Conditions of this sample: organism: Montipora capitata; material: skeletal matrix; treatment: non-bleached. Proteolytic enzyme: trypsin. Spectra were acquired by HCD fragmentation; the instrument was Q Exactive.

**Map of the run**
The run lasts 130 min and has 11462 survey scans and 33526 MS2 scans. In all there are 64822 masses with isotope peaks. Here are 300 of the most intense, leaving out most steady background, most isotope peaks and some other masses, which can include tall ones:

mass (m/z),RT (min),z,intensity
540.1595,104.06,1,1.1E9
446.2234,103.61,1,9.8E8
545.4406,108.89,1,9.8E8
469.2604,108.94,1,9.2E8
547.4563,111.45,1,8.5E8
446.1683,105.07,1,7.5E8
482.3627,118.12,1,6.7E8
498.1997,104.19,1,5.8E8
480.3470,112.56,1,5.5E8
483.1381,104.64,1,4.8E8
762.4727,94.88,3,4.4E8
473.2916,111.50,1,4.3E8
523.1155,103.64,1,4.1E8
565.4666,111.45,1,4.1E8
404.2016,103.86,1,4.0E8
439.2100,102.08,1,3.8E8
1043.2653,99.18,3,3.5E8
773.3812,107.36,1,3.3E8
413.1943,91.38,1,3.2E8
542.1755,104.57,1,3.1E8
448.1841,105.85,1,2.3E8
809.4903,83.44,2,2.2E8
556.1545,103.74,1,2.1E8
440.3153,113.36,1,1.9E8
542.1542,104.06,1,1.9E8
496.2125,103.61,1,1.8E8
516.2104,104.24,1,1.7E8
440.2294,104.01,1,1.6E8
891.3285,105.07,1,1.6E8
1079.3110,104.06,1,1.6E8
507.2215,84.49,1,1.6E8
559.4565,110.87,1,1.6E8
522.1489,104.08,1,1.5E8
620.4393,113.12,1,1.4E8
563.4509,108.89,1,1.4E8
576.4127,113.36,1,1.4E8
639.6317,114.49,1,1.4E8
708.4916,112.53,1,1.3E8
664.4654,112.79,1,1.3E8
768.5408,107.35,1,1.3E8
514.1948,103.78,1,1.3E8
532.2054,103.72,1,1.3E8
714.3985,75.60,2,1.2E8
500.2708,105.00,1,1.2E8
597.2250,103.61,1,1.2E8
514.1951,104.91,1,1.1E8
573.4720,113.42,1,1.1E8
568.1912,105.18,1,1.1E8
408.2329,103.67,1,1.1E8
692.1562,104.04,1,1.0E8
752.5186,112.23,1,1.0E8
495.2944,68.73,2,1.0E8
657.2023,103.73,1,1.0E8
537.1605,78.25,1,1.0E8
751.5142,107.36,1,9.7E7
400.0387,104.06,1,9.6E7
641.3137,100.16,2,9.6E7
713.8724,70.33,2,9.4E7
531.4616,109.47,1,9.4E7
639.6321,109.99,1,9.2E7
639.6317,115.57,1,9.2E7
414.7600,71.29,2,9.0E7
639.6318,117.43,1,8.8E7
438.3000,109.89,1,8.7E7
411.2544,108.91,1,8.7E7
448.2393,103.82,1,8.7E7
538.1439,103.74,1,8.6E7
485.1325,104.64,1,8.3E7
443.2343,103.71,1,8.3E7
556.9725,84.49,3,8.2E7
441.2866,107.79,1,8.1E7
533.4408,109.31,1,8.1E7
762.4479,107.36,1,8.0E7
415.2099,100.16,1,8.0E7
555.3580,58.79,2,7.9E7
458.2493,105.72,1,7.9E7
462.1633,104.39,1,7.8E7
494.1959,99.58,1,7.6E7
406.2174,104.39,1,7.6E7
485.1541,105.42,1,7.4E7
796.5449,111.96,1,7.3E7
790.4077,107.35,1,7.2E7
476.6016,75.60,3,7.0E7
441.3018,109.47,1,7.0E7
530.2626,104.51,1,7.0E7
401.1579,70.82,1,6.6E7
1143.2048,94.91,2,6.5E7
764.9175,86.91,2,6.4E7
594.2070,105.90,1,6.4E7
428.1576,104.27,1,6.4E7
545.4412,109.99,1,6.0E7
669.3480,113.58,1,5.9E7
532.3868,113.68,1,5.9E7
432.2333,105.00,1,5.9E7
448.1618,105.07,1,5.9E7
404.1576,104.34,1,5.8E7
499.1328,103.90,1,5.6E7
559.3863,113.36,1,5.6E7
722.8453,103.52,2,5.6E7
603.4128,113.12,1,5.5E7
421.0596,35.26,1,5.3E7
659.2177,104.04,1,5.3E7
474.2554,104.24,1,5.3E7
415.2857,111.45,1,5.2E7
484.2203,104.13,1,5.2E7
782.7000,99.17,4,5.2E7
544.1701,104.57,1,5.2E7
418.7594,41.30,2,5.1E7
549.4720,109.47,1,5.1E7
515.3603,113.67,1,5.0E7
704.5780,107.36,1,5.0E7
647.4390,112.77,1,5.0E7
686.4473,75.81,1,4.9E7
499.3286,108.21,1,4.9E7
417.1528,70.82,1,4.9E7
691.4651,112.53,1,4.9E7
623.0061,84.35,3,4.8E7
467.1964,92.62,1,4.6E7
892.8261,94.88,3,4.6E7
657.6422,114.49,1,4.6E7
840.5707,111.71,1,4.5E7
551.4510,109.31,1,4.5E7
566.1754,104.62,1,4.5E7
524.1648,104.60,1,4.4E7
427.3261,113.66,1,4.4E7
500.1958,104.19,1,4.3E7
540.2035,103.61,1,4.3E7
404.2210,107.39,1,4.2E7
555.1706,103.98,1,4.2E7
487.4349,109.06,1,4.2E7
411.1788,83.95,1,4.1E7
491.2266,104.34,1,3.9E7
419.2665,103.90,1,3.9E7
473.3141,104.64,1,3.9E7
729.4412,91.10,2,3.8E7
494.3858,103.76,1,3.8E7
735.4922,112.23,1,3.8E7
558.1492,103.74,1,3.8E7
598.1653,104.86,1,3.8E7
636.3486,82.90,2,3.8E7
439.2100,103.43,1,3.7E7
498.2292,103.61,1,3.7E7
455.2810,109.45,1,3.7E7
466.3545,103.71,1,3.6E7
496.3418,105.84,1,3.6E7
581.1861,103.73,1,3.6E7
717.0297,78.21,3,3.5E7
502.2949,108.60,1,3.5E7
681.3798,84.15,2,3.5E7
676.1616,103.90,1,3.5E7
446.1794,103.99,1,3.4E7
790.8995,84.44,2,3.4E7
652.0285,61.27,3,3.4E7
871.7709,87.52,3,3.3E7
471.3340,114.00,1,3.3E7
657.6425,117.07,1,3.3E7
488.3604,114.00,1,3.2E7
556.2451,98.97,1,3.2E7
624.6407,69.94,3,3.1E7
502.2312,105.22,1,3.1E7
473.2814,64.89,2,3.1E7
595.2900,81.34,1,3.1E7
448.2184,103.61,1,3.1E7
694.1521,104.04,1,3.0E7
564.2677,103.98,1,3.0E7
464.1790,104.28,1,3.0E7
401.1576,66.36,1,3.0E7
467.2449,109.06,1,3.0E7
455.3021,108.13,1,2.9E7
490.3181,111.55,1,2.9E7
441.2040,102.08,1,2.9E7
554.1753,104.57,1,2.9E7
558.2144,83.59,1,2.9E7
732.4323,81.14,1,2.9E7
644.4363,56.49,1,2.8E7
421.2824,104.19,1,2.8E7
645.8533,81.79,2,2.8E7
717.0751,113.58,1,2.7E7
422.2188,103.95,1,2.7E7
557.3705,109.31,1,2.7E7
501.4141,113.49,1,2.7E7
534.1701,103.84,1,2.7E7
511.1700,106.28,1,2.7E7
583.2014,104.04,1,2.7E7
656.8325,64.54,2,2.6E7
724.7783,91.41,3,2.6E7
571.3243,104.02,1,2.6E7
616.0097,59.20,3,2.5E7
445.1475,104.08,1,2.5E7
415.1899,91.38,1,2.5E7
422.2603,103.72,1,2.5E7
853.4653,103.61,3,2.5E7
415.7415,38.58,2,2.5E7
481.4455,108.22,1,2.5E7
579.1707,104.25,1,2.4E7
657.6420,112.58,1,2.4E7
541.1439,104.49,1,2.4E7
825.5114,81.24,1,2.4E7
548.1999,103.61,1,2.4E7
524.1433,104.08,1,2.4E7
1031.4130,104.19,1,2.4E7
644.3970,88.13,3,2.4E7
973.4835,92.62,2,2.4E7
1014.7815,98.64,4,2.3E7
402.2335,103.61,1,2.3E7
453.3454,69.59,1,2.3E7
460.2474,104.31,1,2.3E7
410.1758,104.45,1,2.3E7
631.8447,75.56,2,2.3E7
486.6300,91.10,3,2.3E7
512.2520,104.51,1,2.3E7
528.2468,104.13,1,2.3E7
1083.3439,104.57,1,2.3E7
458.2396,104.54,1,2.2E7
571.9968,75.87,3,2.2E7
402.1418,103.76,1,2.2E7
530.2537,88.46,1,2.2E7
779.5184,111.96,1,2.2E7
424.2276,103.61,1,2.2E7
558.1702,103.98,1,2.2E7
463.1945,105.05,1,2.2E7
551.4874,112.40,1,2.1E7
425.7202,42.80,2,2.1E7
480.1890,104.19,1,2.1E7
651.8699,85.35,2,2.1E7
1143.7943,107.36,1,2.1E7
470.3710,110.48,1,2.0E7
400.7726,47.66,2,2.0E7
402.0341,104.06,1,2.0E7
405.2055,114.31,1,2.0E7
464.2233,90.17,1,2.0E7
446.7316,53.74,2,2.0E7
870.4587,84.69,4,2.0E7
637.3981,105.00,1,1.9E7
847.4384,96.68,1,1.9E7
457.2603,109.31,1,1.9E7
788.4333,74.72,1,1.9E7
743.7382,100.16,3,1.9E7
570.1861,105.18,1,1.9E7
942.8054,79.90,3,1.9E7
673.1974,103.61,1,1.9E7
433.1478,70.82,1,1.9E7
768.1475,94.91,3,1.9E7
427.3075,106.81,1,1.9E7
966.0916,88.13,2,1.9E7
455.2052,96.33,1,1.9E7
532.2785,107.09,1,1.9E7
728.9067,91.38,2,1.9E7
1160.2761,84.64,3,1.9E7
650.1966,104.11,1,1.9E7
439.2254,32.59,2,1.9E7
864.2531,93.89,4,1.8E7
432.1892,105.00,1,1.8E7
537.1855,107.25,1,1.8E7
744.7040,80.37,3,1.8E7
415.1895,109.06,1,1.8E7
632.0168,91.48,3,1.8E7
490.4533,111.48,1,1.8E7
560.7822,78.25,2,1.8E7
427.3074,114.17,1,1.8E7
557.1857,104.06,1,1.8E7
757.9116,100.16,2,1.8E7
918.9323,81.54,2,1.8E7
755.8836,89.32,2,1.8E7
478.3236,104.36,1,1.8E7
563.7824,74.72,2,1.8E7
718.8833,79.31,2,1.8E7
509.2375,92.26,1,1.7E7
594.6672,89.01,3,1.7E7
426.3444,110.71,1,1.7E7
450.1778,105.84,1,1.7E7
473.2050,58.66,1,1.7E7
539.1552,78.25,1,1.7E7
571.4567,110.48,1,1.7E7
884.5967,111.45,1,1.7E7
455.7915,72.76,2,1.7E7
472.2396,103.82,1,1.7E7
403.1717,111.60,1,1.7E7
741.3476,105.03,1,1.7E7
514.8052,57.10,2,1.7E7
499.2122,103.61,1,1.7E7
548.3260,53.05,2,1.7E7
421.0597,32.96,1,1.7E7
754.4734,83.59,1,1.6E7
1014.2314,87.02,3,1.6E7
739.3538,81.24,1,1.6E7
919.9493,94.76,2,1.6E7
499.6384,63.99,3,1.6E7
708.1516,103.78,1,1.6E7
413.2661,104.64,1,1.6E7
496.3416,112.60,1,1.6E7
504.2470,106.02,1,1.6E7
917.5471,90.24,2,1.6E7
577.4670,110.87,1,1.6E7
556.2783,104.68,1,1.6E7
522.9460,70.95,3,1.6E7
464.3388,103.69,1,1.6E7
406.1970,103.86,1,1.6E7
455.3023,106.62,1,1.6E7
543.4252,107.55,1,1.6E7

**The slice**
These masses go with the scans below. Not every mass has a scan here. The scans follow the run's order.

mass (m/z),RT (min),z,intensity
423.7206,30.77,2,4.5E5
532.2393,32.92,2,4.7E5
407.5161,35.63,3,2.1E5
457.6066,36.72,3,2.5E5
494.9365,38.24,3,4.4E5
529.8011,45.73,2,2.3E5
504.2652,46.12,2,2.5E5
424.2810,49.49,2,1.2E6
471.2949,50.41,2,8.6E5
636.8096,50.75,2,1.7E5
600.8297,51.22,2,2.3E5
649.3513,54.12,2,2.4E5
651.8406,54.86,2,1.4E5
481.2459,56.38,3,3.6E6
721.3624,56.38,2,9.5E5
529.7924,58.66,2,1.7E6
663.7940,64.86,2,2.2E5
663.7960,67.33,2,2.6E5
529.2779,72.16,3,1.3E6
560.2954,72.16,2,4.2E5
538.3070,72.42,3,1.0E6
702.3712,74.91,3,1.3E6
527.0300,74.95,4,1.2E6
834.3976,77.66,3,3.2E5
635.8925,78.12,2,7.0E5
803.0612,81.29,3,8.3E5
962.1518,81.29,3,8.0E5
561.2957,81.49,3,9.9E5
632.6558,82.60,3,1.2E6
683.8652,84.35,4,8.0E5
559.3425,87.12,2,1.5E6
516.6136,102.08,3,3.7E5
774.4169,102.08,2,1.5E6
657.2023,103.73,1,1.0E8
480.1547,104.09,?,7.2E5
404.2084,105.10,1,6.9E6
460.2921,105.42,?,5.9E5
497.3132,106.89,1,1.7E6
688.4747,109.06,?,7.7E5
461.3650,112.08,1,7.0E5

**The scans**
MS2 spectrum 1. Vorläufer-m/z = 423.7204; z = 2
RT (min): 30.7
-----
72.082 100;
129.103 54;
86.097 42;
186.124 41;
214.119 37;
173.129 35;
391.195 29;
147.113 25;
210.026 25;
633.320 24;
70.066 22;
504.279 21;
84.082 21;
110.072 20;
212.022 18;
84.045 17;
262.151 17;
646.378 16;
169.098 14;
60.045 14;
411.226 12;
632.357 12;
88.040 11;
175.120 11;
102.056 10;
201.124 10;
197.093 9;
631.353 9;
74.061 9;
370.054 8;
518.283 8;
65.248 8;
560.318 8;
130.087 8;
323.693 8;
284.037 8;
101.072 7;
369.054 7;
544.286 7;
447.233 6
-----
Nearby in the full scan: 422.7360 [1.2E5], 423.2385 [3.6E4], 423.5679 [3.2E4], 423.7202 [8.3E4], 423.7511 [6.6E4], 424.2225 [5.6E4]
Identified fragments:
m/z 72.08: V immonium
m/z 74.06: T immonium
m/z 84.05: E-H2O immonium
m/z 86.10: L/I immonium
m/z 88.04: D immonium
m/z 102.06: E immonium
m/z 175.12: y1
m/z 186.12: a2
m/z 197.09: b2-NH3
m/z 214.12: b2
m/z 391.20: y3
m/z 504.28: y4
m/z 633.32: y5
Candidates: {"NVEIDTR": 0.35, "VNELESR": 0.30}

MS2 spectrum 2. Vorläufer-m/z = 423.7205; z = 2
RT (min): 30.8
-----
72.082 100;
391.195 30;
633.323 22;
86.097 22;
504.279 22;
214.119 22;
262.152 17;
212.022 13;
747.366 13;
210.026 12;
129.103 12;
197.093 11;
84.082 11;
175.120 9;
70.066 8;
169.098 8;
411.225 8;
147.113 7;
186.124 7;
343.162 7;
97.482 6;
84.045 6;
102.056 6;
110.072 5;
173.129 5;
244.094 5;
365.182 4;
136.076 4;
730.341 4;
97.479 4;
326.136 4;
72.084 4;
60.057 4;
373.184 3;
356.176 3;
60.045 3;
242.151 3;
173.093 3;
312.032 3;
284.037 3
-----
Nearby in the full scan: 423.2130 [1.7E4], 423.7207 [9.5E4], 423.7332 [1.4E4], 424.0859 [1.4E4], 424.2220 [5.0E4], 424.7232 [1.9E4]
Identified fragments:
m/z 60.05: S immonium
m/z 72.08: V immonium
m/z 84.05: E-H2O immonium
m/z 86.10: L/I immonium
m/z 102.06: E immonium
m/z 175.12: y1
m/z 186.12: a2
m/z 197.09: b2-NH3
m/z 214.12: b2
m/z 244.09: NE internal
m/z 262.15: y2
m/z 326.14: b3-NH3
m/z 343.16: b3
m/z 365.18: y6-H2O^2
m/z 373.18: y3-H2O
m/z 391.20: y3
m/z 504.28: y4
m/z 633.32: y5
m/z 730.34: y6-NH3
m/z 747.37: y6
Candidates: {"VNELESR": 0.99}

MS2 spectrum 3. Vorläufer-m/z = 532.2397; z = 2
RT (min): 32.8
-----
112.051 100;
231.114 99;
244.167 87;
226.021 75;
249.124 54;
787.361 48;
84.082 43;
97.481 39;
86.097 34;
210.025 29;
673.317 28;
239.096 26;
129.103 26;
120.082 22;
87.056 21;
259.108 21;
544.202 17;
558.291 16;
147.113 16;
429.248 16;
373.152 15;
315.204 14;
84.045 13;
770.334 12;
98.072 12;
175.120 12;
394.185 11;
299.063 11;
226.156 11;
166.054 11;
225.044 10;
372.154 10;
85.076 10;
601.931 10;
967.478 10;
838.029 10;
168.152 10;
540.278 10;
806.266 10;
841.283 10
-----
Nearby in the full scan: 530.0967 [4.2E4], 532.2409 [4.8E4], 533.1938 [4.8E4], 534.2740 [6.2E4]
Identified fragments:
m/z 84.05: E-H2O immonium
m/z 84.08: K-NH3 immonium
m/z 87.06: N immonium
m/z 120.08: F immonium
m/z 129.10: y1-H2O
m/z 147.11: y1
m/z 226.16: y2-H2O
m/z 244.17: y2
m/z 249.12: a2
m/z 259.11: b2-H2O
m/z 315.20: y3
m/z 373.15: b3-H2O
m/z 394.19: y7^2
m/z 429.25: y4
m/z 540.28: y5-H2O
m/z 558.29: y5
m/z 673.32: y6
m/z 770.33: y7-NH3
m/z 787.36: y7
Candidates: {"EFNDENAPK": 0.99}

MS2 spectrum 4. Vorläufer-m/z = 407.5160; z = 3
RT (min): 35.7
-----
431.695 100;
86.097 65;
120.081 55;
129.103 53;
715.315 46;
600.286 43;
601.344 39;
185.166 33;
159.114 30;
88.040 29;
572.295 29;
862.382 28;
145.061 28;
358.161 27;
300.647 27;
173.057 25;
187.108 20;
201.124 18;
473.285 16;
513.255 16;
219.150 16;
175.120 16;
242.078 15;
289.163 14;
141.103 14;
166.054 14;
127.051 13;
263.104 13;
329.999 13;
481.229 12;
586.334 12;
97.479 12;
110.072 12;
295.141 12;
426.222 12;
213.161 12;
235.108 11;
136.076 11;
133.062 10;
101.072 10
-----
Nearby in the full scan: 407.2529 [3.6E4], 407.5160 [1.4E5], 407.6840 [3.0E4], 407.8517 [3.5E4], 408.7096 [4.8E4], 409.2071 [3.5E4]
Identified fragments:
m/z 88.04: a1
m/z 110.07: H immonium
m/z 120.08: F immonium
m/z 145.06: a2
m/z 159.11: SV-CO internal
m/z 173.06: b2
m/z 175.12: y1
m/z 187.11: SV internal
m/z 235.11: FD-CO internal
m/z 242.08: b3-H2O
m/z 263.10: FD internal
m/z 289.16: y2
m/z 300.65: y5^2
m/z 358.16: y6^2
m/z 426.22: y3
m/z 431.70: y7^2
m/z 481.23: y8^2
m/z 513.26: y4
m/z 600.29: y5
m/z 715.32: y6
m/z 862.38: y7
Candidates: {"DGSVFDSSHNR": 0.99}

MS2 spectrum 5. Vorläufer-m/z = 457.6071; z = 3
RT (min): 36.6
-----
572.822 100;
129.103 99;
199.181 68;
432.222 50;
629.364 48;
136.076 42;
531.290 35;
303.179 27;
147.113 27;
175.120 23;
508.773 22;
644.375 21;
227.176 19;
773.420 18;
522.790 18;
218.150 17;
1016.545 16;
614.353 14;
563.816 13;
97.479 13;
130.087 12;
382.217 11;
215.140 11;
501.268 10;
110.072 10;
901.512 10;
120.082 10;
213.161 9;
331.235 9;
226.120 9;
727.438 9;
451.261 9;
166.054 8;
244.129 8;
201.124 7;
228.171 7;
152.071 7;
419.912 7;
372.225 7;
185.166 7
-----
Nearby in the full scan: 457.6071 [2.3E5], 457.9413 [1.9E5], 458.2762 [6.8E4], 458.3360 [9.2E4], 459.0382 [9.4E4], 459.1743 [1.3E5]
Identified fragments:
m/z 175.12: y1
m/z 185.17: LV-CO internal
m/z 199.18: a2
m/z 213.16: LV internal
m/z 227.18: b2
m/z 244.13: KD internal
m/z 303.18: y2
m/z 372.23: KDK internal
m/z 382.22: y9^3
m/z 419.91: y10^3
m/z 432.22: y3
m/z 451.26: y7^2
m/z 501.27: KDKE internal
m/z 508.77: y8^2
m/z 531.29: y4
m/z 563.82: y9-H2O^2
m/z 572.82: y9^2
m/z 629.36: y10^2
m/z 644.38: y5
m/z 727.44: b6
m/z 773.42: y6
m/z 901.51: y7
m/z 1016.55: y8
Candidates: {"LLKDKELVEQR": 0.99}

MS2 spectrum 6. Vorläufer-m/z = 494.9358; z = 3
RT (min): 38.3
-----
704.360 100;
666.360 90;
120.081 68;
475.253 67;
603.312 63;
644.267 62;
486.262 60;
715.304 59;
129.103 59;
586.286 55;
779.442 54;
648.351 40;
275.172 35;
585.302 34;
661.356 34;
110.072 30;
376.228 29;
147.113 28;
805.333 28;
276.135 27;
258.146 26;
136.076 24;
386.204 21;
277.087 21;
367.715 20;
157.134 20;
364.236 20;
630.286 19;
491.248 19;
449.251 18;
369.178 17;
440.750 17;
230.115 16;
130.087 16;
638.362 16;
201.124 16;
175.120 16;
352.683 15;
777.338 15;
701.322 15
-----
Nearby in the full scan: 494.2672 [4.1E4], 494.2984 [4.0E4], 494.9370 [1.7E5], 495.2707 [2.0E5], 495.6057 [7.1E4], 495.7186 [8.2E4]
Identified fragments:
m/z 110.07: H immonium
m/z 129.10: y1-H2O
m/z 130.09: y1-NH3
m/z 147.11: y1
m/z 230.12: TQ internal
m/z 258.15: y2-NH3
m/z 275.17: y2
m/z 352.68: y6^2
m/z 364.24: b3
m/z 386.20: y3-H2O
m/z 440.75: b8^2
m/z 475.25: y4
m/z 585.30: y5-H2O
m/z 586.29: y5-NH3
m/z 603.31: y5
m/z 638.36: a6
m/z 648.35: b6-H2O
m/z 666.36: b6
m/z 704.36: y6
m/z 779.44: b7
Candidates: {"LLHTSNITQAEQK": 0.99}

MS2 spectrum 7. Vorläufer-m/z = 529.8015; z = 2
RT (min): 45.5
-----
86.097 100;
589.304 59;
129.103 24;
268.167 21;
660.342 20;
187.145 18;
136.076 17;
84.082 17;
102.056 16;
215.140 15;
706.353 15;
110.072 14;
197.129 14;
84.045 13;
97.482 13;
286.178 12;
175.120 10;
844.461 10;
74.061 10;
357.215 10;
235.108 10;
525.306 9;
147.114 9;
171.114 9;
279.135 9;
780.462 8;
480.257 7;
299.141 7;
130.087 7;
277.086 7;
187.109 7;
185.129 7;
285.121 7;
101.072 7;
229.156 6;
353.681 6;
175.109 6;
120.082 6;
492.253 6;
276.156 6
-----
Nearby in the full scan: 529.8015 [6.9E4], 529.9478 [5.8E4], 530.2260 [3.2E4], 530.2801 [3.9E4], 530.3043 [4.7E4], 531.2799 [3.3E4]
Identified fragments:
m/z 74.06: T immonium
m/z 84.08: K-NH3 immonium
m/z 86.10: L/I immonium
m/z 129.10: y1-H2O
m/z 130.09: y1-NH3
m/z 147.11: y1
m/z 185.13: AL internal
m/z 187.15: a2
m/z 197.13: b2-H2O
m/z 215.14: b2
m/z 268.17: b3-H2O
m/z 286.18: b3
m/z 357.22: TALA internal
m/z 492.25: y4
m/z 525.31: y5-CH4SO
m/z 589.30: y5
m/z 660.34: y6
m/z 780.46: y8-CH4SO
m/z 844.46: y8
Candidates: {"ITALAPPTM(ox)K": 0.98}

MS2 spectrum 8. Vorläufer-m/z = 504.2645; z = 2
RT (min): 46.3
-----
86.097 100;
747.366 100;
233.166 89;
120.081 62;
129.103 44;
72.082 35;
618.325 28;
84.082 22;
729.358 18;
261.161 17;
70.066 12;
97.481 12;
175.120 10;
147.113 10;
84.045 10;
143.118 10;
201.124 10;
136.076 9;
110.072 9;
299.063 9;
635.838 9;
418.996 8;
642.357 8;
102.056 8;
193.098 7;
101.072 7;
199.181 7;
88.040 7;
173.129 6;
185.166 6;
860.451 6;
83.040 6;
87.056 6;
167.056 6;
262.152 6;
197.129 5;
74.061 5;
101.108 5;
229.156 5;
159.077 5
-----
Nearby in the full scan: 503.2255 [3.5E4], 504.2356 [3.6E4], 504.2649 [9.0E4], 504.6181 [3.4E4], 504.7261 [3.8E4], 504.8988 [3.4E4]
Identified fragments:
m/z 84.05: E-H2O immonium
m/z 86.10: L/I immonium
m/z 87.06: N immonium
m/z 102.06: E immonium
m/z 120.08: F immonium
m/z 175.12: y1
m/z 233.17: a2
m/z 261.16: b2
m/z 618.33: y5
m/z 729.36: y6-H2O
m/z 747.37: y6
m/z 860.45: y7
Candidates: {"FIESENIR": 0.95}

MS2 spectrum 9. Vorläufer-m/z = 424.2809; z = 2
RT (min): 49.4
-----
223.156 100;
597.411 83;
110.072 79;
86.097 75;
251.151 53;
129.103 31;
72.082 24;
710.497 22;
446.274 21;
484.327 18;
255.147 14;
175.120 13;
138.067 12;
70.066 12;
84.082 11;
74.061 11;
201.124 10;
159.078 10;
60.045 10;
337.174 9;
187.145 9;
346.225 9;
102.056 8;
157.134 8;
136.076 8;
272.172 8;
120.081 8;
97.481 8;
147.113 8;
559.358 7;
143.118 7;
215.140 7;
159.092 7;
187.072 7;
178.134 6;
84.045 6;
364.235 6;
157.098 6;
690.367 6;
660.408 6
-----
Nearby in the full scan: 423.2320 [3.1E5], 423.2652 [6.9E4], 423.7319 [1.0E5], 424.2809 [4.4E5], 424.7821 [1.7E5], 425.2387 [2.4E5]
Identified fragments:
m/z 70.07: P immonium
m/z 72.08: V immonium
m/z 86.10: L/I immonium
m/z 110.07: H immonium
m/z 175.12: y1
m/z 223.16: a2
m/z 251.15: b2
m/z 255.15: y2-NH3
m/z 272.17: y2
m/z 346.23: b3-H2O
m/z 364.24: b3
m/z 484.33: y4
m/z 597.41: y5
m/z 710.50: y6
Candidates: {"HILVIPR": 0.98}

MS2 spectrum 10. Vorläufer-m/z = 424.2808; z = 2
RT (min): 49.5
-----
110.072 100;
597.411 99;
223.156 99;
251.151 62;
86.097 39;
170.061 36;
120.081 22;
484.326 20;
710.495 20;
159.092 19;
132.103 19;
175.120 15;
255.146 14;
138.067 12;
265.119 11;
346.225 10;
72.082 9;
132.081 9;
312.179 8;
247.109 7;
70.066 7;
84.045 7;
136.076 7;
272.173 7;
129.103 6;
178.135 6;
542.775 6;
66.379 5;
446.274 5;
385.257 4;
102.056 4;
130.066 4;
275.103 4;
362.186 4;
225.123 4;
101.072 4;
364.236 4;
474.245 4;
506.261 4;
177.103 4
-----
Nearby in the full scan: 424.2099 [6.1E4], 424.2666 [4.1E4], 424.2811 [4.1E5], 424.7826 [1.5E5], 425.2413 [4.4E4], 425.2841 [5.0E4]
The same precursor as scan 9 and at about the same time. Shared peaks include that scan's b2, b3, y1, y2, y4, y5 and y6.
Identified fragments:
m/z 70.07: P immonium
m/z 72.08: V immonium
m/z 86.10: L/I immonium
m/z 110.07: H immonium
m/z 175.12: y1
m/z 223.16: a2
m/z 251.15: b2
m/z 255.15: y2-NH3
m/z 272.17: y2
m/z 346.23: b3-H2O
m/z 364.24: b3
m/z 385.26: y3
m/z 484.33: y4
m/z 597.41: y5
m/z 710.50: y6
Candidates: {"HILVIPR": 0.99}

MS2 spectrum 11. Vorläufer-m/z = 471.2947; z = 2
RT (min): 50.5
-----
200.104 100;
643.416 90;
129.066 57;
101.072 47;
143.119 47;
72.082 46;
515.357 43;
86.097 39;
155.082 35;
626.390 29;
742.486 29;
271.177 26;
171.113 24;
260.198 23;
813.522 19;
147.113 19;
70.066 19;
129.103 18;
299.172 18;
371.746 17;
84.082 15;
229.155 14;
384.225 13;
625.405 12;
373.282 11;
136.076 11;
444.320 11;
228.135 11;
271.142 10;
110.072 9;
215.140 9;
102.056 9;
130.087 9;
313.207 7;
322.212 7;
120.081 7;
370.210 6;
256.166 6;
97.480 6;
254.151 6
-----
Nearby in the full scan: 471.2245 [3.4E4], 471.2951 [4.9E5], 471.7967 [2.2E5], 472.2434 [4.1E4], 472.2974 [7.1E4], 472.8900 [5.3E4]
Identified fragments:
m/z 84.08: K-NH3 immonium
m/z 86.10: L/I immonium
m/z 101.07: a1
m/z 129.10: y1-H2O
m/z 130.09: y1-NH3
m/z 147.11: y1
m/z 200.10: b2
m/z 260.20: y2
m/z 370.21: QALG internal
m/z 371.75: y7^2
m/z 384.23: ALQA internal
m/z 742.49: y7
m/z 813.52: y8
Candidates: {"QALQALGLK": 0.50}

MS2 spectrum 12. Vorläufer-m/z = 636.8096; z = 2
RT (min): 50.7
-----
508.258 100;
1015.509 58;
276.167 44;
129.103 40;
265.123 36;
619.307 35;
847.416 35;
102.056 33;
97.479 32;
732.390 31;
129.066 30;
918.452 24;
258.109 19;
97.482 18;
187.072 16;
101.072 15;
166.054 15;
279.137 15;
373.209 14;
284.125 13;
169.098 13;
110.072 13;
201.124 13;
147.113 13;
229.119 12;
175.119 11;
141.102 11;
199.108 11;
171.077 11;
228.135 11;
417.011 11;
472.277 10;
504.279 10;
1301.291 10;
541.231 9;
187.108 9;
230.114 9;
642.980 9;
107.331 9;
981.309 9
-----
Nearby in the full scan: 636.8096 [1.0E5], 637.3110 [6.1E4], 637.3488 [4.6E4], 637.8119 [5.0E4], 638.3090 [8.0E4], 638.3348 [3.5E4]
Identified fragments:
m/z 101.07: a2
m/z 102.06: E immonium
m/z 129.07: b2
m/z 141.10: PA-CO internal
m/z 169.10: PA internal
m/z 175.12: y1
m/z 187.07: GE internal
m/z 201.12: DL-CO internal
m/z 229.12: DL internal
m/z 230.11: a3
m/z 258.11: b3
m/z 276.17: y2
m/z 284.13: GEP internal
m/z 504.28: y4
m/z 508.26: y9^2
m/z 541.23: b6
m/z 619.31: y5
m/z 732.39: y6
m/z 847.42: y7
m/z 918.45: y8
m/z 1015.51: y9
Candidates: {"AGEPADLDIDTR": 0.99}

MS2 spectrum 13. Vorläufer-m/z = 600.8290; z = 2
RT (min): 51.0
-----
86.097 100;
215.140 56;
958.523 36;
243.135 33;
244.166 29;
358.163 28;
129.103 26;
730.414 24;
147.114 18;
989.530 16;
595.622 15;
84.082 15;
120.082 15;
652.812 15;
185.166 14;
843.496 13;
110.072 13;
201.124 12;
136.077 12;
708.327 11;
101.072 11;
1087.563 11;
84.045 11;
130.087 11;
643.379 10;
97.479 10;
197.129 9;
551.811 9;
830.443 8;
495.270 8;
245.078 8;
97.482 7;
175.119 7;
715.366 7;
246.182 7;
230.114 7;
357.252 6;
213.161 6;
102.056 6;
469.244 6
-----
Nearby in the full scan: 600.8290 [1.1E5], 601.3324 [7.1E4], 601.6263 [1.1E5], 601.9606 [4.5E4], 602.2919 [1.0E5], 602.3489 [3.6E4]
Identified fragments:
m/z 84.05: E-H2O immonium
m/z 84.08: K-NH3 immonium
m/z 86.10: L/I immonium
m/z 101.07: Q immonium
m/z 102.06: E immonium
m/z 129.10: y1-H2O
m/z 130.09: y1-NH3
m/z 147.11: y1
m/z 201.12: LS internal
m/z 215.14: a2
m/z 230.11: QT internal
m/z 243.14: b2
m/z 244.17: y2
m/z 245.08: ED internal
m/z 357.25: y3
m/z 358.16: b3
m/z 643.38: y6
m/z 730.41: y7
m/z 843.50: y8
m/z 958.52: y9
m/z 1087.56: y10
Candidates: {"IEDLSGQTIPK": 0.99}

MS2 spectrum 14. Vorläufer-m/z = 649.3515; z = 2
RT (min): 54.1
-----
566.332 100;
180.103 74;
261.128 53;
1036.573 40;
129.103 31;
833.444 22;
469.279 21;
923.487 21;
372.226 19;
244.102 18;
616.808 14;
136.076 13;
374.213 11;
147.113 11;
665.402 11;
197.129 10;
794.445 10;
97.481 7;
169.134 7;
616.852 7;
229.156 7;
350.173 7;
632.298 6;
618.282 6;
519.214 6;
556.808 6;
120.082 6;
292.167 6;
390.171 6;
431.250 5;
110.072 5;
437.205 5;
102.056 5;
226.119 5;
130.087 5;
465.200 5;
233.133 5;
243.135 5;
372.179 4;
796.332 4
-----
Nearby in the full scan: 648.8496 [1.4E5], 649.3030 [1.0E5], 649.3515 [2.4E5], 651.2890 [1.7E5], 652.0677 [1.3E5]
Identified fragments:
m/z 102.06: E immonium
m/z 129.10: y1-H2O
m/z 130.09: y1-NH3
m/z 147.11: y1
m/z 197.13: b2-CH4SO
m/z 226.12: PQ internal
m/z 233.13: a2
m/z 243.14: IE internal
m/z 261.13: b2
m/z 292.17: PPP internal
m/z 372.18: IEE internal
m/z 372.23: y3
m/z 374.21: b3
m/z 390.17: M(ox)IE internal
m/z 469.28: y4
m/z 519.21: M(ox)IEE internal
m/z 566.33: y5
m/z 616.85: parent-CH4SO^2
m/z 632.30: b5
m/z 665.40: y6
m/z 794.45: y7
m/z 923.49: y8
m/z 1036.57: y9
Candidates: {"IM(ox)IEEVPPPQK as its M+1 isotope": 0.99}

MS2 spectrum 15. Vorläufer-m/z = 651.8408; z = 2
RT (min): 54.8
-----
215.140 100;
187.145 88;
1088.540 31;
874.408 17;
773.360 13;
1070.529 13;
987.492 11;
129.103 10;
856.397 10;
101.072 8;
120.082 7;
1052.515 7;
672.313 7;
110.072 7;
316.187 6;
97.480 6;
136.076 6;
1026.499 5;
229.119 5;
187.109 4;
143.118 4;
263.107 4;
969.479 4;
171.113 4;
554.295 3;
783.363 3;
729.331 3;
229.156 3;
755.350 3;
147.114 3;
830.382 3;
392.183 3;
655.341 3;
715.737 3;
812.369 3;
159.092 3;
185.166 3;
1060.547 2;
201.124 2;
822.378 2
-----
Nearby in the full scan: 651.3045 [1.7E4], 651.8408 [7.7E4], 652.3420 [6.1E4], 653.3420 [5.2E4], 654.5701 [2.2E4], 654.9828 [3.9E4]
Identified fragments:
m/z 101.07: Q immonium
m/z 110.07: H immonium
m/z 120.08: F immonium
m/z 187.15: a2
m/z 215.14: b2
m/z 316.19: b3
m/z 554.30: y5
m/z 655.34: y6
m/z 969.48: b9-H2O
m/z 987.49: b9
m/z 1060.55: a10
m/z 1070.53: b10-H2O
m/z 1088.54: b10
Candidates: {"TITGFQTHTTPV": 0.99}

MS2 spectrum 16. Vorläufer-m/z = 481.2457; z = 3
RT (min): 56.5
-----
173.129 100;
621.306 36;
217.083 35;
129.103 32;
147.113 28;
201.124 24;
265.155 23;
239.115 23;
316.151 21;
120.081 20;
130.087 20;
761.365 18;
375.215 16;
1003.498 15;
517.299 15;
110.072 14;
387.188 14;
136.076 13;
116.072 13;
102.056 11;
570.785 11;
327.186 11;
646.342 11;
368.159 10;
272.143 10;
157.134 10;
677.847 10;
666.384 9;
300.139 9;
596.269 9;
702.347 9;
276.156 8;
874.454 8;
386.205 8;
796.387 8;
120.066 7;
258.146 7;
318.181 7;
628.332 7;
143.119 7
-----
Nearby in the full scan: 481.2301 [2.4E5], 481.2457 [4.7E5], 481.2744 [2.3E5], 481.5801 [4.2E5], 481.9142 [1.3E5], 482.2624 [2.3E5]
Identified fragments:
m/z 102.06: E immonium
m/z 110.07: H immonium
m/z 129.10: y1-H2O
m/z 130.09: y1-NH3
m/z 147.11: y1
m/z 173.13: a2
m/z 201.12: b2
m/z 258.15: y2-H2O
m/z 276.16: y2
m/z 386.21: y3-H2O
m/z 387.19: y3-NH3
m/z 517.30: y4
m/z 621.31: y10^2
m/z 628.33: y5-H2O
m/z 646.34: y5
m/z 677.85: y11^2
m/z 796.39: b7
Candidates: {"SLSHELEELQEK": 0.99}

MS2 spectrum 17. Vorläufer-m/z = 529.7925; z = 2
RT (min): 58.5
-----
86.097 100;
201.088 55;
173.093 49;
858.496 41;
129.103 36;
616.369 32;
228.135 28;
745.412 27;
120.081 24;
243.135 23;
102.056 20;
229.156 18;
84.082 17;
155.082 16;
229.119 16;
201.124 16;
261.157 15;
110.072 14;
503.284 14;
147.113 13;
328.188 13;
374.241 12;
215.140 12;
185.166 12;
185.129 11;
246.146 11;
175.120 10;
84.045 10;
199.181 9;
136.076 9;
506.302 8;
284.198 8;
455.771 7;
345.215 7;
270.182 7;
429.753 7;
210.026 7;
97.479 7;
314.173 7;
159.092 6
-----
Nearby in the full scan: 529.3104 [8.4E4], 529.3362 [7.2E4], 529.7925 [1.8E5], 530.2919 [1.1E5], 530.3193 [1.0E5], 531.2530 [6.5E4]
Identified fragments:
m/z 84.05: E-H2O immonium
m/z 84.08: K-NH3 immonium
m/z 86.10: L/I immonium
m/z 102.06: E immonium
m/z 129.10: y1-H2O
m/z 147.11: y1
m/z 173.09: a2
m/z 201.09: b2
m/z 215.14: EL-CO internal
m/z 228.14: IN internal
m/z 243.14: EL internal
m/z 261.16: y2
m/z 314.17: b3
m/z 374.24: y3
m/z 429.75: y7^2
m/z 503.28: y4
m/z 616.37: y5
m/z 745.41: y6
m/z 858.50: y7
Candidates: {"AELELEINK": 0.99}

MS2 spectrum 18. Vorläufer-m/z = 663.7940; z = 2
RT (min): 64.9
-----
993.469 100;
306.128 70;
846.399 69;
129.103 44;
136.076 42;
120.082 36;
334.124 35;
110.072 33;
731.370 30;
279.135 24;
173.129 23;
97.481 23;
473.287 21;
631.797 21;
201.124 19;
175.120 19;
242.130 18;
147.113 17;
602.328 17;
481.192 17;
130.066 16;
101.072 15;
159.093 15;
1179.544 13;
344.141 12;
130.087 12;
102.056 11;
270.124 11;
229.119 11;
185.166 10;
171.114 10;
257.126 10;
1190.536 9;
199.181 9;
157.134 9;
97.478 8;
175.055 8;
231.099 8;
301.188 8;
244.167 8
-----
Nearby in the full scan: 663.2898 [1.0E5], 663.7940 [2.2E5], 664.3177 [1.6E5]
Identified fragments:
m/z 101.07: Q immonium
m/z 102.06: E immonium
m/z 120.08: F immonium
m/z 159.09: W immonium
m/z 175.12: y1
m/z 270.12: b2-CH4SO
m/z 306.13: a2
m/z 334.12: b2
m/z 473.29: y4
m/z 481.19: b3
m/z 602.33: y5
m/z 631.80: parent-CH4SO^2
m/z 731.37: y6
m/z 846.40: y7
m/z 993.47: y8
m/z 1179.54: y9
Candidates: {"M(ox)WFDEEGQLR": 0.99}

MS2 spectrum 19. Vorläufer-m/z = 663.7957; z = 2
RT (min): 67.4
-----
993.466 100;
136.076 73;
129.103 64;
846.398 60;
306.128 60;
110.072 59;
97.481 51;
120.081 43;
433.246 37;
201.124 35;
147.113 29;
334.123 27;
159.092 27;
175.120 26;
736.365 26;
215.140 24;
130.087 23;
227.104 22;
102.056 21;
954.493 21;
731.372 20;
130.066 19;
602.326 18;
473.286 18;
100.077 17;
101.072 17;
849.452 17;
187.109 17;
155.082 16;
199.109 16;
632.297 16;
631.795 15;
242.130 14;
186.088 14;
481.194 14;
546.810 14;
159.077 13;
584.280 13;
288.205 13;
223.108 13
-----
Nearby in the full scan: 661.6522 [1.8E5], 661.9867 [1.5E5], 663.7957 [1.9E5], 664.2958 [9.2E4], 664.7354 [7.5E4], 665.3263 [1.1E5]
Same precursor as scan 18, but 3 min later. Recurring here: that scan's b2, b3, y1, y4, y5, y6, y7 and y8.
Identified fragments:
m/z 101.07: Q immonium
m/z 102.06: E immonium
m/z 120.08: F immonium
m/z 159.09: W immonium
m/z 175.12: y1
m/z 288.21: y2
m/z 306.13: a2
m/z 334.12: b2
m/z 473.29: y4
m/z 481.19: b3
m/z 602.33: y5
m/z 631.80: parent-CH4SO^2
m/z 632.30: parent-CH4SO^2 isotope
m/z 731.37: y6
m/z 846.40: y7
m/z 993.47: y8
Candidates: {"M(ox)WFDEEGQLR": 0.98}

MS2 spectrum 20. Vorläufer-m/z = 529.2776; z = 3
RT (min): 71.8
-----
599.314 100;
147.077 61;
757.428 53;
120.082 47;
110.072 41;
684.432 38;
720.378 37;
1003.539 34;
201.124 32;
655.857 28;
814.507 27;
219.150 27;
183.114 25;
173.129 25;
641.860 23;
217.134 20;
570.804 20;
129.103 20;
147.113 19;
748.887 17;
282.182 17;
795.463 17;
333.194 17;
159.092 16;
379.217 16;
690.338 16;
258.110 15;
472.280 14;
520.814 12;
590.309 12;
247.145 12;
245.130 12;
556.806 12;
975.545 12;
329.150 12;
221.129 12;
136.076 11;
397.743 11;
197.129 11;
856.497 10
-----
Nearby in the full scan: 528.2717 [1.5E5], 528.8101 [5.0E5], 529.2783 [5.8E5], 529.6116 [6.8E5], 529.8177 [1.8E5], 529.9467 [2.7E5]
Identified fragments:
m/z 110.07: H immonium
m/z 136.08: Y immonium
m/z 147.08: y2
m/z 159.09: W immonium
m/z 173.13: SL-CO internal
m/z 183.11: SL-H2O internal
m/z 201.12: SL internal
m/z 258.11: y3-H2O
m/z 570.80: b9^2
m/z 590.31: b10-H2O^2
m/z 599.31: b10^2
m/z 655.86: b11^2
m/z 690.34: b5
m/z 720.38: b12^2
m/z 748.89: b13^2
m/z 975.55: a8
m/z 1003.54: b8
Candidates: {"WRYPSLSIHGIEGA": 0.75, "WRYPSLSLHGIEGA": 0.25}

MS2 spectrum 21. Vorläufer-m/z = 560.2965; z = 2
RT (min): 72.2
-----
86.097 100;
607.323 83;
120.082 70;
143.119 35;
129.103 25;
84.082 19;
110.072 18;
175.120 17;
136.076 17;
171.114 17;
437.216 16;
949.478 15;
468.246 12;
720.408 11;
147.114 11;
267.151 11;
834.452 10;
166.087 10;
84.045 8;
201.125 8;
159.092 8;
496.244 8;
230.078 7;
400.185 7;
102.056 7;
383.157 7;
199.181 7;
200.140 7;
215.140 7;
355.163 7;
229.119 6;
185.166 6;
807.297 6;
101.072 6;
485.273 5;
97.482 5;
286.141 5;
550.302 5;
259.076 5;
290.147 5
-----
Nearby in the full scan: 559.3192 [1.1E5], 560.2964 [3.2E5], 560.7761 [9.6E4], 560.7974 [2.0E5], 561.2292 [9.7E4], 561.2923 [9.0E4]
Identified fragments:
m/z 86.10: L/I immonium
m/z 120.08: F immonium
m/z 143.12: a2
m/z 171.11: b2
m/z 175.12: y1
m/z 201.13: LD-CO internal
m/z 229.12: LD internal
m/z 230.08: DN internal
m/z 286.14: b3
m/z 290.15: y2
m/z 383.16: b4-NH3
m/z 400.19: b4
m/z 437.22: y3
m/z 496.24: b5-NH3
m/z 550.30: y4
m/z 607.32: y5
m/z 720.41: y6
m/z 834.45: y7
m/z 949.48: y8
Candidates: {"GLDNIGIFDR": 0.50, "GLDNIGLFDR": 0.50}

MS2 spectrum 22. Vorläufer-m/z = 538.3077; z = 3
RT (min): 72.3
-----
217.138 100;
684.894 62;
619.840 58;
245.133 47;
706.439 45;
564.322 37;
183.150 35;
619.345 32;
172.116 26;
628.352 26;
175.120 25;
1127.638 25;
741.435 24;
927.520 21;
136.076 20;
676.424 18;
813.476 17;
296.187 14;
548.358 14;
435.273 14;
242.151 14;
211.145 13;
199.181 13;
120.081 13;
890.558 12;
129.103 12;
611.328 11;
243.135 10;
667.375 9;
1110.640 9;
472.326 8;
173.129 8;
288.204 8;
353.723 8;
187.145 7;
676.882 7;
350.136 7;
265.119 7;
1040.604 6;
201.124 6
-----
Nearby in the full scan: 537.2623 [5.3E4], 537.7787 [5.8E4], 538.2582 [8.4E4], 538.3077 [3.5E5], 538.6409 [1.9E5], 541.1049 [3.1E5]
Identified fragments:
m/z 120.08: F immonium
m/z 175.12: y1
m/z 217.14: a2
m/z 242.15: IQ internal
m/z 245.13: b2
m/z 288.20: y2
m/z 435.27: y3
m/z 548.36: y4
m/z 564.32: y9^2
m/z 619.84: y10-NH3^2
m/z 628.35: y10^2
m/z 676.42: y5
m/z 684.89: y11^2
m/z 741.44: y12^2
m/z 1127.64: y9
Candidates: {"MLIQALNH(ox)QLFIR": 0.99}

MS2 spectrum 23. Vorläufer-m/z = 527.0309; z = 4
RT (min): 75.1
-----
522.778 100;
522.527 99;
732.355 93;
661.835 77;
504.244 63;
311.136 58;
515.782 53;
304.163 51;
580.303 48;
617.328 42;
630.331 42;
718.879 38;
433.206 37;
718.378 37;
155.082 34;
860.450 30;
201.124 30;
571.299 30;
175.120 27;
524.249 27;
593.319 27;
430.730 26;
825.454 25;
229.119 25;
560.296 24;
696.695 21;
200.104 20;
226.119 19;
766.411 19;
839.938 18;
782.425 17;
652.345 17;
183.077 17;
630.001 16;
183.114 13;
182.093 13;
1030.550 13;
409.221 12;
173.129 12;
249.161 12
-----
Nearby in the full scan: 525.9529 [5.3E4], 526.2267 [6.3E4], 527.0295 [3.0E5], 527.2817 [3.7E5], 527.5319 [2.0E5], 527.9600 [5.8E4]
Identified fragments:
m/z 175.12: y1
m/z 182.09: b2-H2O
m/z 183.08: b2-NH3
m/z 200.10: b2
m/z 201.12: DL-CO internal
m/z 229.12: DL internal
m/z 304.16: y2
m/z 311.14: b3-NH3
m/z 409.22: b4-H2O
m/z 430.73: y7^2
m/z 433.21: y3
m/z 504.24: y4
m/z 515.78: y9^2
m/z 522.53: parent-H2O^4
m/z 522.78: parent-NH3^4
m/z 524.25: b5-H2O
m/z 560.30: y14^3
m/z 571.30: y10-H2O^2
m/z 580.30: y10^2
m/z 593.32: y15^3
m/z 617.33: y5
m/z 652.35: b6-H2O
m/z 661.84: y11^2
m/z 718.38: y12^2
m/z 718.88: y12^2 isotope
m/z 732.36: y6
m/z 766.41: b7-NH3
m/z 782.43: y13^2
m/z 839.94: y14^2
m/z 860.45: y7
m/z 1030.55: y9
Candidates: {"QAQVDKLYEGLKDLAEER": 0.99}

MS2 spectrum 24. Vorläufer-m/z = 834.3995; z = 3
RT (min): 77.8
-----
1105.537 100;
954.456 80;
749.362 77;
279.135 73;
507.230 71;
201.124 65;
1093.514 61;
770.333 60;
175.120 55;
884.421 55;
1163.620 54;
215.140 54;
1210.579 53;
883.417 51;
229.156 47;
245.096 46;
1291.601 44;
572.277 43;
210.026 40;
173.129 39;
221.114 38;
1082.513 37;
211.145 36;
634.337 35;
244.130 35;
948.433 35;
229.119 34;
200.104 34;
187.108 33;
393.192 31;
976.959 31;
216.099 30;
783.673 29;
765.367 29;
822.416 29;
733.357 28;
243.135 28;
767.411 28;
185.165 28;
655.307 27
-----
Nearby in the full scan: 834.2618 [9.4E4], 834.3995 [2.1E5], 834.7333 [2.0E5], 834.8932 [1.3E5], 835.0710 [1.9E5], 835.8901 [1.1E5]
Identified fragments:
m/z 175.12: y1
m/z 393.19: y3
m/z 634.34: y5
m/z 655.31: b6
m/z 749.36: y6
m/z 765.37: y12-H2O^2
m/z 770.33: b7
m/z 883.42: b8
m/z 884.42: b8 isotope
m/z 954.46: b9
m/z 1082.51: b10
m/z 1105.54: y9
m/z 1210.58: b11
Candidates: {"TEHSTVDLAQQWDQLDQLAM(ox)R": 0.99}

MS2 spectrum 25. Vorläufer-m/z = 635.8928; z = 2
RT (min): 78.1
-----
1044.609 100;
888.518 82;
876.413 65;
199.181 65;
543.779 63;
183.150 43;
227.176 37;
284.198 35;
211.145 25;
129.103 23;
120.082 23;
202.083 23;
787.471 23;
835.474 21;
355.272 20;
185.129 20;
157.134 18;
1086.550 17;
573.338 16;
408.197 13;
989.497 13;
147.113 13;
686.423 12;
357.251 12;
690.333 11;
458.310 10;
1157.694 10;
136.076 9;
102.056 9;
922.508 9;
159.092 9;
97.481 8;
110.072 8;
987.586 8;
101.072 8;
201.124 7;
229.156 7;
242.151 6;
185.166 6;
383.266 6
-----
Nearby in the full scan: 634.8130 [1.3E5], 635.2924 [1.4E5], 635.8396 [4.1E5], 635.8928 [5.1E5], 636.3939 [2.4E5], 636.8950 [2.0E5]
Identified fragments:
m/z 199.18: a2
m/z 201.12: VT internal
m/z 227.18: b2
m/z 284.20: b3
m/z 355.27: a4
m/z 383.27: b4
m/z 458.31: y4
m/z 573.34: y5
m/z 686.42: y6
m/z 787.47: y7
m/z 888.52: y8
m/z 987.59: y9
m/z 1044.61: y10
m/z 1157.69: y11
Candidates: {"ILGVTTLDIVRA": 0.99}

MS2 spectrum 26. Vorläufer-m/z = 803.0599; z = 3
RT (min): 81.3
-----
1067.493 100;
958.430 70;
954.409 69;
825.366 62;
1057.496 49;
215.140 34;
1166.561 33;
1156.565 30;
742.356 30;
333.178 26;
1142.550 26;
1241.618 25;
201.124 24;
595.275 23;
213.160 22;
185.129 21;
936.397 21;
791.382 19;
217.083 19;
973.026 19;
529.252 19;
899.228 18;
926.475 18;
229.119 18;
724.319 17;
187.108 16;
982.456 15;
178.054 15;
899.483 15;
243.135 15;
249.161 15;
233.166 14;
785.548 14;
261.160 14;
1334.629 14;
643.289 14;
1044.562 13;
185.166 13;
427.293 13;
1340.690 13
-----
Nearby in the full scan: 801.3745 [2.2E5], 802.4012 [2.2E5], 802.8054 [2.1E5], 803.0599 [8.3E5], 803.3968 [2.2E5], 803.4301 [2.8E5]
Identified fragments:
m/z 185.13: b2
m/z 185.17: VL-CO internal
m/z 201.12: VT internal
m/z 213.16: VL internal
m/z 215.14: LE-CO internal
m/z 217.08: TD internal
m/z 243.14: LE internal
m/z 333.18: y3
m/z 595.28: y5
m/z 643.29: PPGNYN internal
m/z 724.32: y6
m/z 825.37: y7
m/z 926.48: b9
m/z 936.40: y8-H2O
m/z 954.41: y8
m/z 1067.49: y9
m/z 1142.55: b11
m/z 1166.56: y10
m/z 1241.62: b12
m/z 1340.69: b13
Candidates: {"IAPPGNYNVTDVVLETEFDGEK": 0.90}

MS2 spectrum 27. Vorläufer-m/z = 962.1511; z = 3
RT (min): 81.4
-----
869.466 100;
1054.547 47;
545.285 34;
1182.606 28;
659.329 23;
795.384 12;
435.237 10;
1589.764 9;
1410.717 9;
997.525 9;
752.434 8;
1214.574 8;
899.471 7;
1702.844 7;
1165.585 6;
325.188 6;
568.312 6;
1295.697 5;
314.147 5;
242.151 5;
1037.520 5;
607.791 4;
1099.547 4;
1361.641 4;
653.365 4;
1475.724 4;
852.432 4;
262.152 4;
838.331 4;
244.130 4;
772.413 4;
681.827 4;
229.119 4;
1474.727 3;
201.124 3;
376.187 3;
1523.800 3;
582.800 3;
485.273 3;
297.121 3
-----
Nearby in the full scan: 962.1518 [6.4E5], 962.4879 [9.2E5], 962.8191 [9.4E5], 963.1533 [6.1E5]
Identified fragments:
m/z 201.12: ID-CO internal
m/z 229.12: ID internal
m/z 242.15: IQ internal
m/z 244.13: DK internal
m/z 262.15: y2
m/z 314.15: QGQ internal
m/z 325.19: PIN internal
m/z 376.19: DFL internal
m/z 435.24: y7^2
m/z 485.27: b5
m/z 545.29: y4
m/z 582.80: y10-H2O^2
m/z 607.79: b12^2
m/z 653.37: b7
m/z 659.33: y5
m/z 752.43: b8
m/z 772.41: y6
m/z 795.38: b15^2
m/z 852.43: y7-NH3
m/z 869.47: y7
m/z 899.47: b9
m/z 997.53: y8
m/z 1037.52: y9-NH3
m/z 1054.55: y9
m/z 1099.55: b11
m/z 1165.59: y10-NH3
m/z 1182.61: y10
m/z 1214.57: b12
m/z 1295.70: y11
m/z 1361.64: b13
m/z 1410.72: y12
m/z 1474.73: b14
m/z 1475.72: b14 isotope
m/z 1523.80: y13
m/z 1589.76: b15
m/z 1702.84: b16
Candidates: {"AIDKGPAVM(ox)AEDFLDIQGQPINPWSR": 0.99}

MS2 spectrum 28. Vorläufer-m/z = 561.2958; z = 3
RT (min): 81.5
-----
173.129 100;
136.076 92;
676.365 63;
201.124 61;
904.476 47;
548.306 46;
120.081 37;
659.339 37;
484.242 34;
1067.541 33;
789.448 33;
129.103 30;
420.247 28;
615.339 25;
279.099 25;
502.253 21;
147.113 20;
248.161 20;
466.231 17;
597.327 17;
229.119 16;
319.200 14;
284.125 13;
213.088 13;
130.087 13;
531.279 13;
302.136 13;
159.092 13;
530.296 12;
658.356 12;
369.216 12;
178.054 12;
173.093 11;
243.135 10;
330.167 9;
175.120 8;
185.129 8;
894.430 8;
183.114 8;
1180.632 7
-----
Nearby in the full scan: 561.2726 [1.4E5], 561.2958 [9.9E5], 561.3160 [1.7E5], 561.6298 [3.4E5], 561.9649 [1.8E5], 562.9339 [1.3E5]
Identified fragments:
m/z 129.10: y1-H2O
m/z 130.09: y1-NH3
m/z 136.08: Y immonium
m/z 147.11: y1
m/z 173.09: TA internal
m/z 173.13: a2
m/z 183.11: b2-H2O
m/z 185.13: AL internal
m/z 201.12: b2
m/z 229.12: DL internal
m/z 243.14: LE internal
m/z 248.16: y2
m/z 279.10: YD internal
m/z 284.13: ETA-H2O internal
m/z 302.14: ETA internal
m/z 319.20: y3
m/z 330.17: b3
m/z 420.25: y4
m/z 484.24: b5-H2O
m/z 502.25: b5
m/z 530.30: y5-H2O
m/z 531.28: y5-NH3
m/z 548.31: y5
m/z 597.33: b6-H2O
m/z 615.34: b6
m/z 658.36: y6-H2O
m/z 659.34: y6-NH3
m/z 676.37: y6
m/z 789.45: y7
m/z 904.48: y8
m/z 1067.54: y9
m/z 1180.63: y10
Candidates: {"SLETALYDLQQTATK": 0.99}

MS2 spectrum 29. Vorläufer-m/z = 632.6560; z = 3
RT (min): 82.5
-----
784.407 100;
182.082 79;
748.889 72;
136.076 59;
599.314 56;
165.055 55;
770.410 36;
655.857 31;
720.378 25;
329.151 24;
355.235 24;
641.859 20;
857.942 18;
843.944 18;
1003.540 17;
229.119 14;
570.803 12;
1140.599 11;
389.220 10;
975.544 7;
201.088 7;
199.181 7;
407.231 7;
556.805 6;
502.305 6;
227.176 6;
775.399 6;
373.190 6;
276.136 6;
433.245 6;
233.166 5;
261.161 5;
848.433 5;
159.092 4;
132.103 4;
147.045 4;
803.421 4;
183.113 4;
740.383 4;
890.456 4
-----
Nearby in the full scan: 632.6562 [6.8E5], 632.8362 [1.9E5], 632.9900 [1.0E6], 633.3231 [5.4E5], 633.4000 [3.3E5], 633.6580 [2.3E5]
Identified fragments:
m/z 136.08: Y immonium
m/z 159.09: W immonium
m/z 182.08: y1
m/z 276.14: GAF internal
m/z 329.15: y2
m/z 570.80: b9^2
m/z 599.31: b10^2
m/z 655.86: b11^2
m/z 720.38: b12^2
m/z 748.89: b13^2
m/z 775.40: b14-H2O^2
m/z 784.41: b14^2
m/z 803.42: b6
m/z 857.94: b15^2
m/z 890.46: b7
m/z 975.54: a8
m/z 1003.54: b8
m/z 1140.60: b9
Candidates: {"WRYPSLSIHGIEGAFY": 0.99}

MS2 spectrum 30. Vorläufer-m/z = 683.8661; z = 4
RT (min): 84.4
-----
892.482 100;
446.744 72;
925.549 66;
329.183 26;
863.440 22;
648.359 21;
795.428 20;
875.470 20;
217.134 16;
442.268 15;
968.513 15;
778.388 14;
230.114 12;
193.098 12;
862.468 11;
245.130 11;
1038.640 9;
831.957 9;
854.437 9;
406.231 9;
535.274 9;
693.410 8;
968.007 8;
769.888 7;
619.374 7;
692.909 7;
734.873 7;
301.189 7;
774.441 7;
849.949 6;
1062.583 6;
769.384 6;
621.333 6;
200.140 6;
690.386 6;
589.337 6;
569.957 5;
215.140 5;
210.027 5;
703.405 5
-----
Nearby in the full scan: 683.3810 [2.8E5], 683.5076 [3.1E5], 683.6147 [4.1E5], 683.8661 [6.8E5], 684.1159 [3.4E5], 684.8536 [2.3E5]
Identified fragments:
m/z 200.14: y2-H2O
m/z 217.13: PF-CO internal
m/z 245.13: PF internal
m/z 301.19: TAK internal
m/z 329.18: AKE internal
m/z 406.23: y4
m/z 442.27: b4
m/z 446.74: y8^2
m/z 535.27: y5
m/z 589.34: b5
m/z 648.36: y6
m/z 690.39: b6
m/z 734.87: b13^2
m/z 769.38: b14-H2O^2
m/z 769.89: b14-H2O^2 isotope
m/z 778.39: b14^2
m/z 795.43: y7
m/z 854.44: b16-H2O^2
m/z 862.47: b8
m/z 863.44: b16^2
m/z 892.48: y8
m/z 968.51: b18^2
m/z 1062.58: y10
Candidates: {"KVVDFTTAKEYADSLGIPFLETSAK as its M+2 isotope": 0.99}

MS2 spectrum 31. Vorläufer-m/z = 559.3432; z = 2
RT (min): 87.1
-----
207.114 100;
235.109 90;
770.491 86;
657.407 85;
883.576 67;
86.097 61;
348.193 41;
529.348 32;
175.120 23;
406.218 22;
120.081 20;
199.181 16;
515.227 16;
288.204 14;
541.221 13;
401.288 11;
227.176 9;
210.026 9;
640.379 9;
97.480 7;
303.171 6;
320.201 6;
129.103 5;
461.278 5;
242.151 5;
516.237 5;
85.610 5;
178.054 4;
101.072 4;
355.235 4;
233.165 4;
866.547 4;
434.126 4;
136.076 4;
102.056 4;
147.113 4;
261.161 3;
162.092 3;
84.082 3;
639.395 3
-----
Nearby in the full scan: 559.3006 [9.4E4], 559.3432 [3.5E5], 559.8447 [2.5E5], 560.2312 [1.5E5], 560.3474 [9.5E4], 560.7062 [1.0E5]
Identified fragments:
m/z 86.10: L/I immonium
m/z 101.07: Q immonium
m/z 120.08: F immonium
m/z 175.12: y1
m/z 199.18: LL-CO internal
m/z 207.11: a2
m/z 227.18: LL internal
m/z 233.17: FL-CO internal
m/z 235.11: b2
m/z 242.15: LQ internal
m/z 261.16: FL internal
m/z 288.20: y2
m/z 320.20: a3
m/z 348.19: b3
m/z 355.24: LLQ internal
m/z 401.29: y3
m/z 461.28: b4
m/z 529.35: y4
m/z 640.38: y5-NH3
m/z 657.41: y5
m/z 770.49: y6
m/z 866.55: y7-NH3
m/z 883.58: y7
Candidates: {"SFLLQQLLR": 0.99}

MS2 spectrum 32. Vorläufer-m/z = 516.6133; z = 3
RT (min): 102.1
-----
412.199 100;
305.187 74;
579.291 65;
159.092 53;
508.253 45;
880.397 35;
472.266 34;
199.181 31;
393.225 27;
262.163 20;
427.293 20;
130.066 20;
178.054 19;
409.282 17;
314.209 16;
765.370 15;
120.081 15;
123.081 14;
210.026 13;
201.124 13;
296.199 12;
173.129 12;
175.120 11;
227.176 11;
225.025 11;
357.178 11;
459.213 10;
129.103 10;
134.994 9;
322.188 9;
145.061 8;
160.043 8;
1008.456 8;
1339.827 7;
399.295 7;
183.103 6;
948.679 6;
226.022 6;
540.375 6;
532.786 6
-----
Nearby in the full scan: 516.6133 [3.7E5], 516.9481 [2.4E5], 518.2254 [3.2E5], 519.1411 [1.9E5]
Identified fragments:
m/z 120.08: F immonium
m/z 159.09: W immonium
m/z 173.13: LS-CO internal
m/z 175.12: y1
m/z 199.18: a2
m/z 201.12: LS internal
m/z 227.18: b2
m/z 296.20: b3-H2O
m/z 314.21: b3
m/z 322.19: y2
m/z 357.18: IQD internal
m/z 393.23: y3
m/z 399.30: a4
m/z 409.28: b4-H2O
m/z 427.29: b4
m/z 508.25: y4
m/z 540.38: b5
m/z 579.29: y5
m/z 765.37: y6
m/z 880.40: y7
m/z 1008.46: y8
Candidates: {"ILSLIQDWADAFR": 0.99}

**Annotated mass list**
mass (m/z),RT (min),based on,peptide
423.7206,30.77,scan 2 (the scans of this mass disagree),VNELESR
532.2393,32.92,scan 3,EFNDENAPK
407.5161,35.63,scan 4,DGSVFDSSHNR
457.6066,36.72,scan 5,LLKDKELVEQR
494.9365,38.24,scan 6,LLHTSNITQAEQK
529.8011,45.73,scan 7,ITALAPPTM(ox)K
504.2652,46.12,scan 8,FIESENIR
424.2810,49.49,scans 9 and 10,HILVIPR
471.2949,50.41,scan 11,QALQALGLK (uncertain)
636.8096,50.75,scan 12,AGEPADLDIDTR
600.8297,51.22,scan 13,IEDLSGQTIPK
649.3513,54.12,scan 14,IM(ox)IEEVPPPQK as its M+1 isotope
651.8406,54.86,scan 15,TITGFQTHTTPV
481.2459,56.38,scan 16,SLSHELEELQEK
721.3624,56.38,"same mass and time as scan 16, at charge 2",SLSHELEELQEK
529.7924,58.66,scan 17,AELELEINK
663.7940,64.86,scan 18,M(ox)WFDEEGQLR
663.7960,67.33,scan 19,M(ox)WFDEEGQLR
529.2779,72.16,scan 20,WRYPSLSIHGIEGA (I or L uncertain)
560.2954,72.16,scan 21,GLDNIGIFDR (I or L uncertain)
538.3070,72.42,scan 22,MLIQALNH(ox)QLFIR
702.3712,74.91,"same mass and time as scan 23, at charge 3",QAQVDKLYEGLKDLAEER
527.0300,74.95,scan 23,QAQVDKLYEGLKDLAEER
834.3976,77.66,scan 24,TEHSTVDLAQQWDQLDQLAM(ox)R
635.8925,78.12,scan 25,ILGVTTLDIVRA
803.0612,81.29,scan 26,IAPPGNYNVTDVVLETEFDGEK
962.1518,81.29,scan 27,AIDKGPAVM(ox)AEDFLDIQGQPINPWSR
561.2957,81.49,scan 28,SLETALYDLQQTATK
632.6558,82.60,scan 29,WRYPSLSIHGIEGAFY
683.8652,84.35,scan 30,KVVDFTTAKEYADSLGIPFLETSAK as its M+2 isotope
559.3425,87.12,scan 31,SFLLQQLLR
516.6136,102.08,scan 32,ILSLIQDWADAFR
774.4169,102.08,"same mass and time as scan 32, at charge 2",ILSLIQDWADAFR
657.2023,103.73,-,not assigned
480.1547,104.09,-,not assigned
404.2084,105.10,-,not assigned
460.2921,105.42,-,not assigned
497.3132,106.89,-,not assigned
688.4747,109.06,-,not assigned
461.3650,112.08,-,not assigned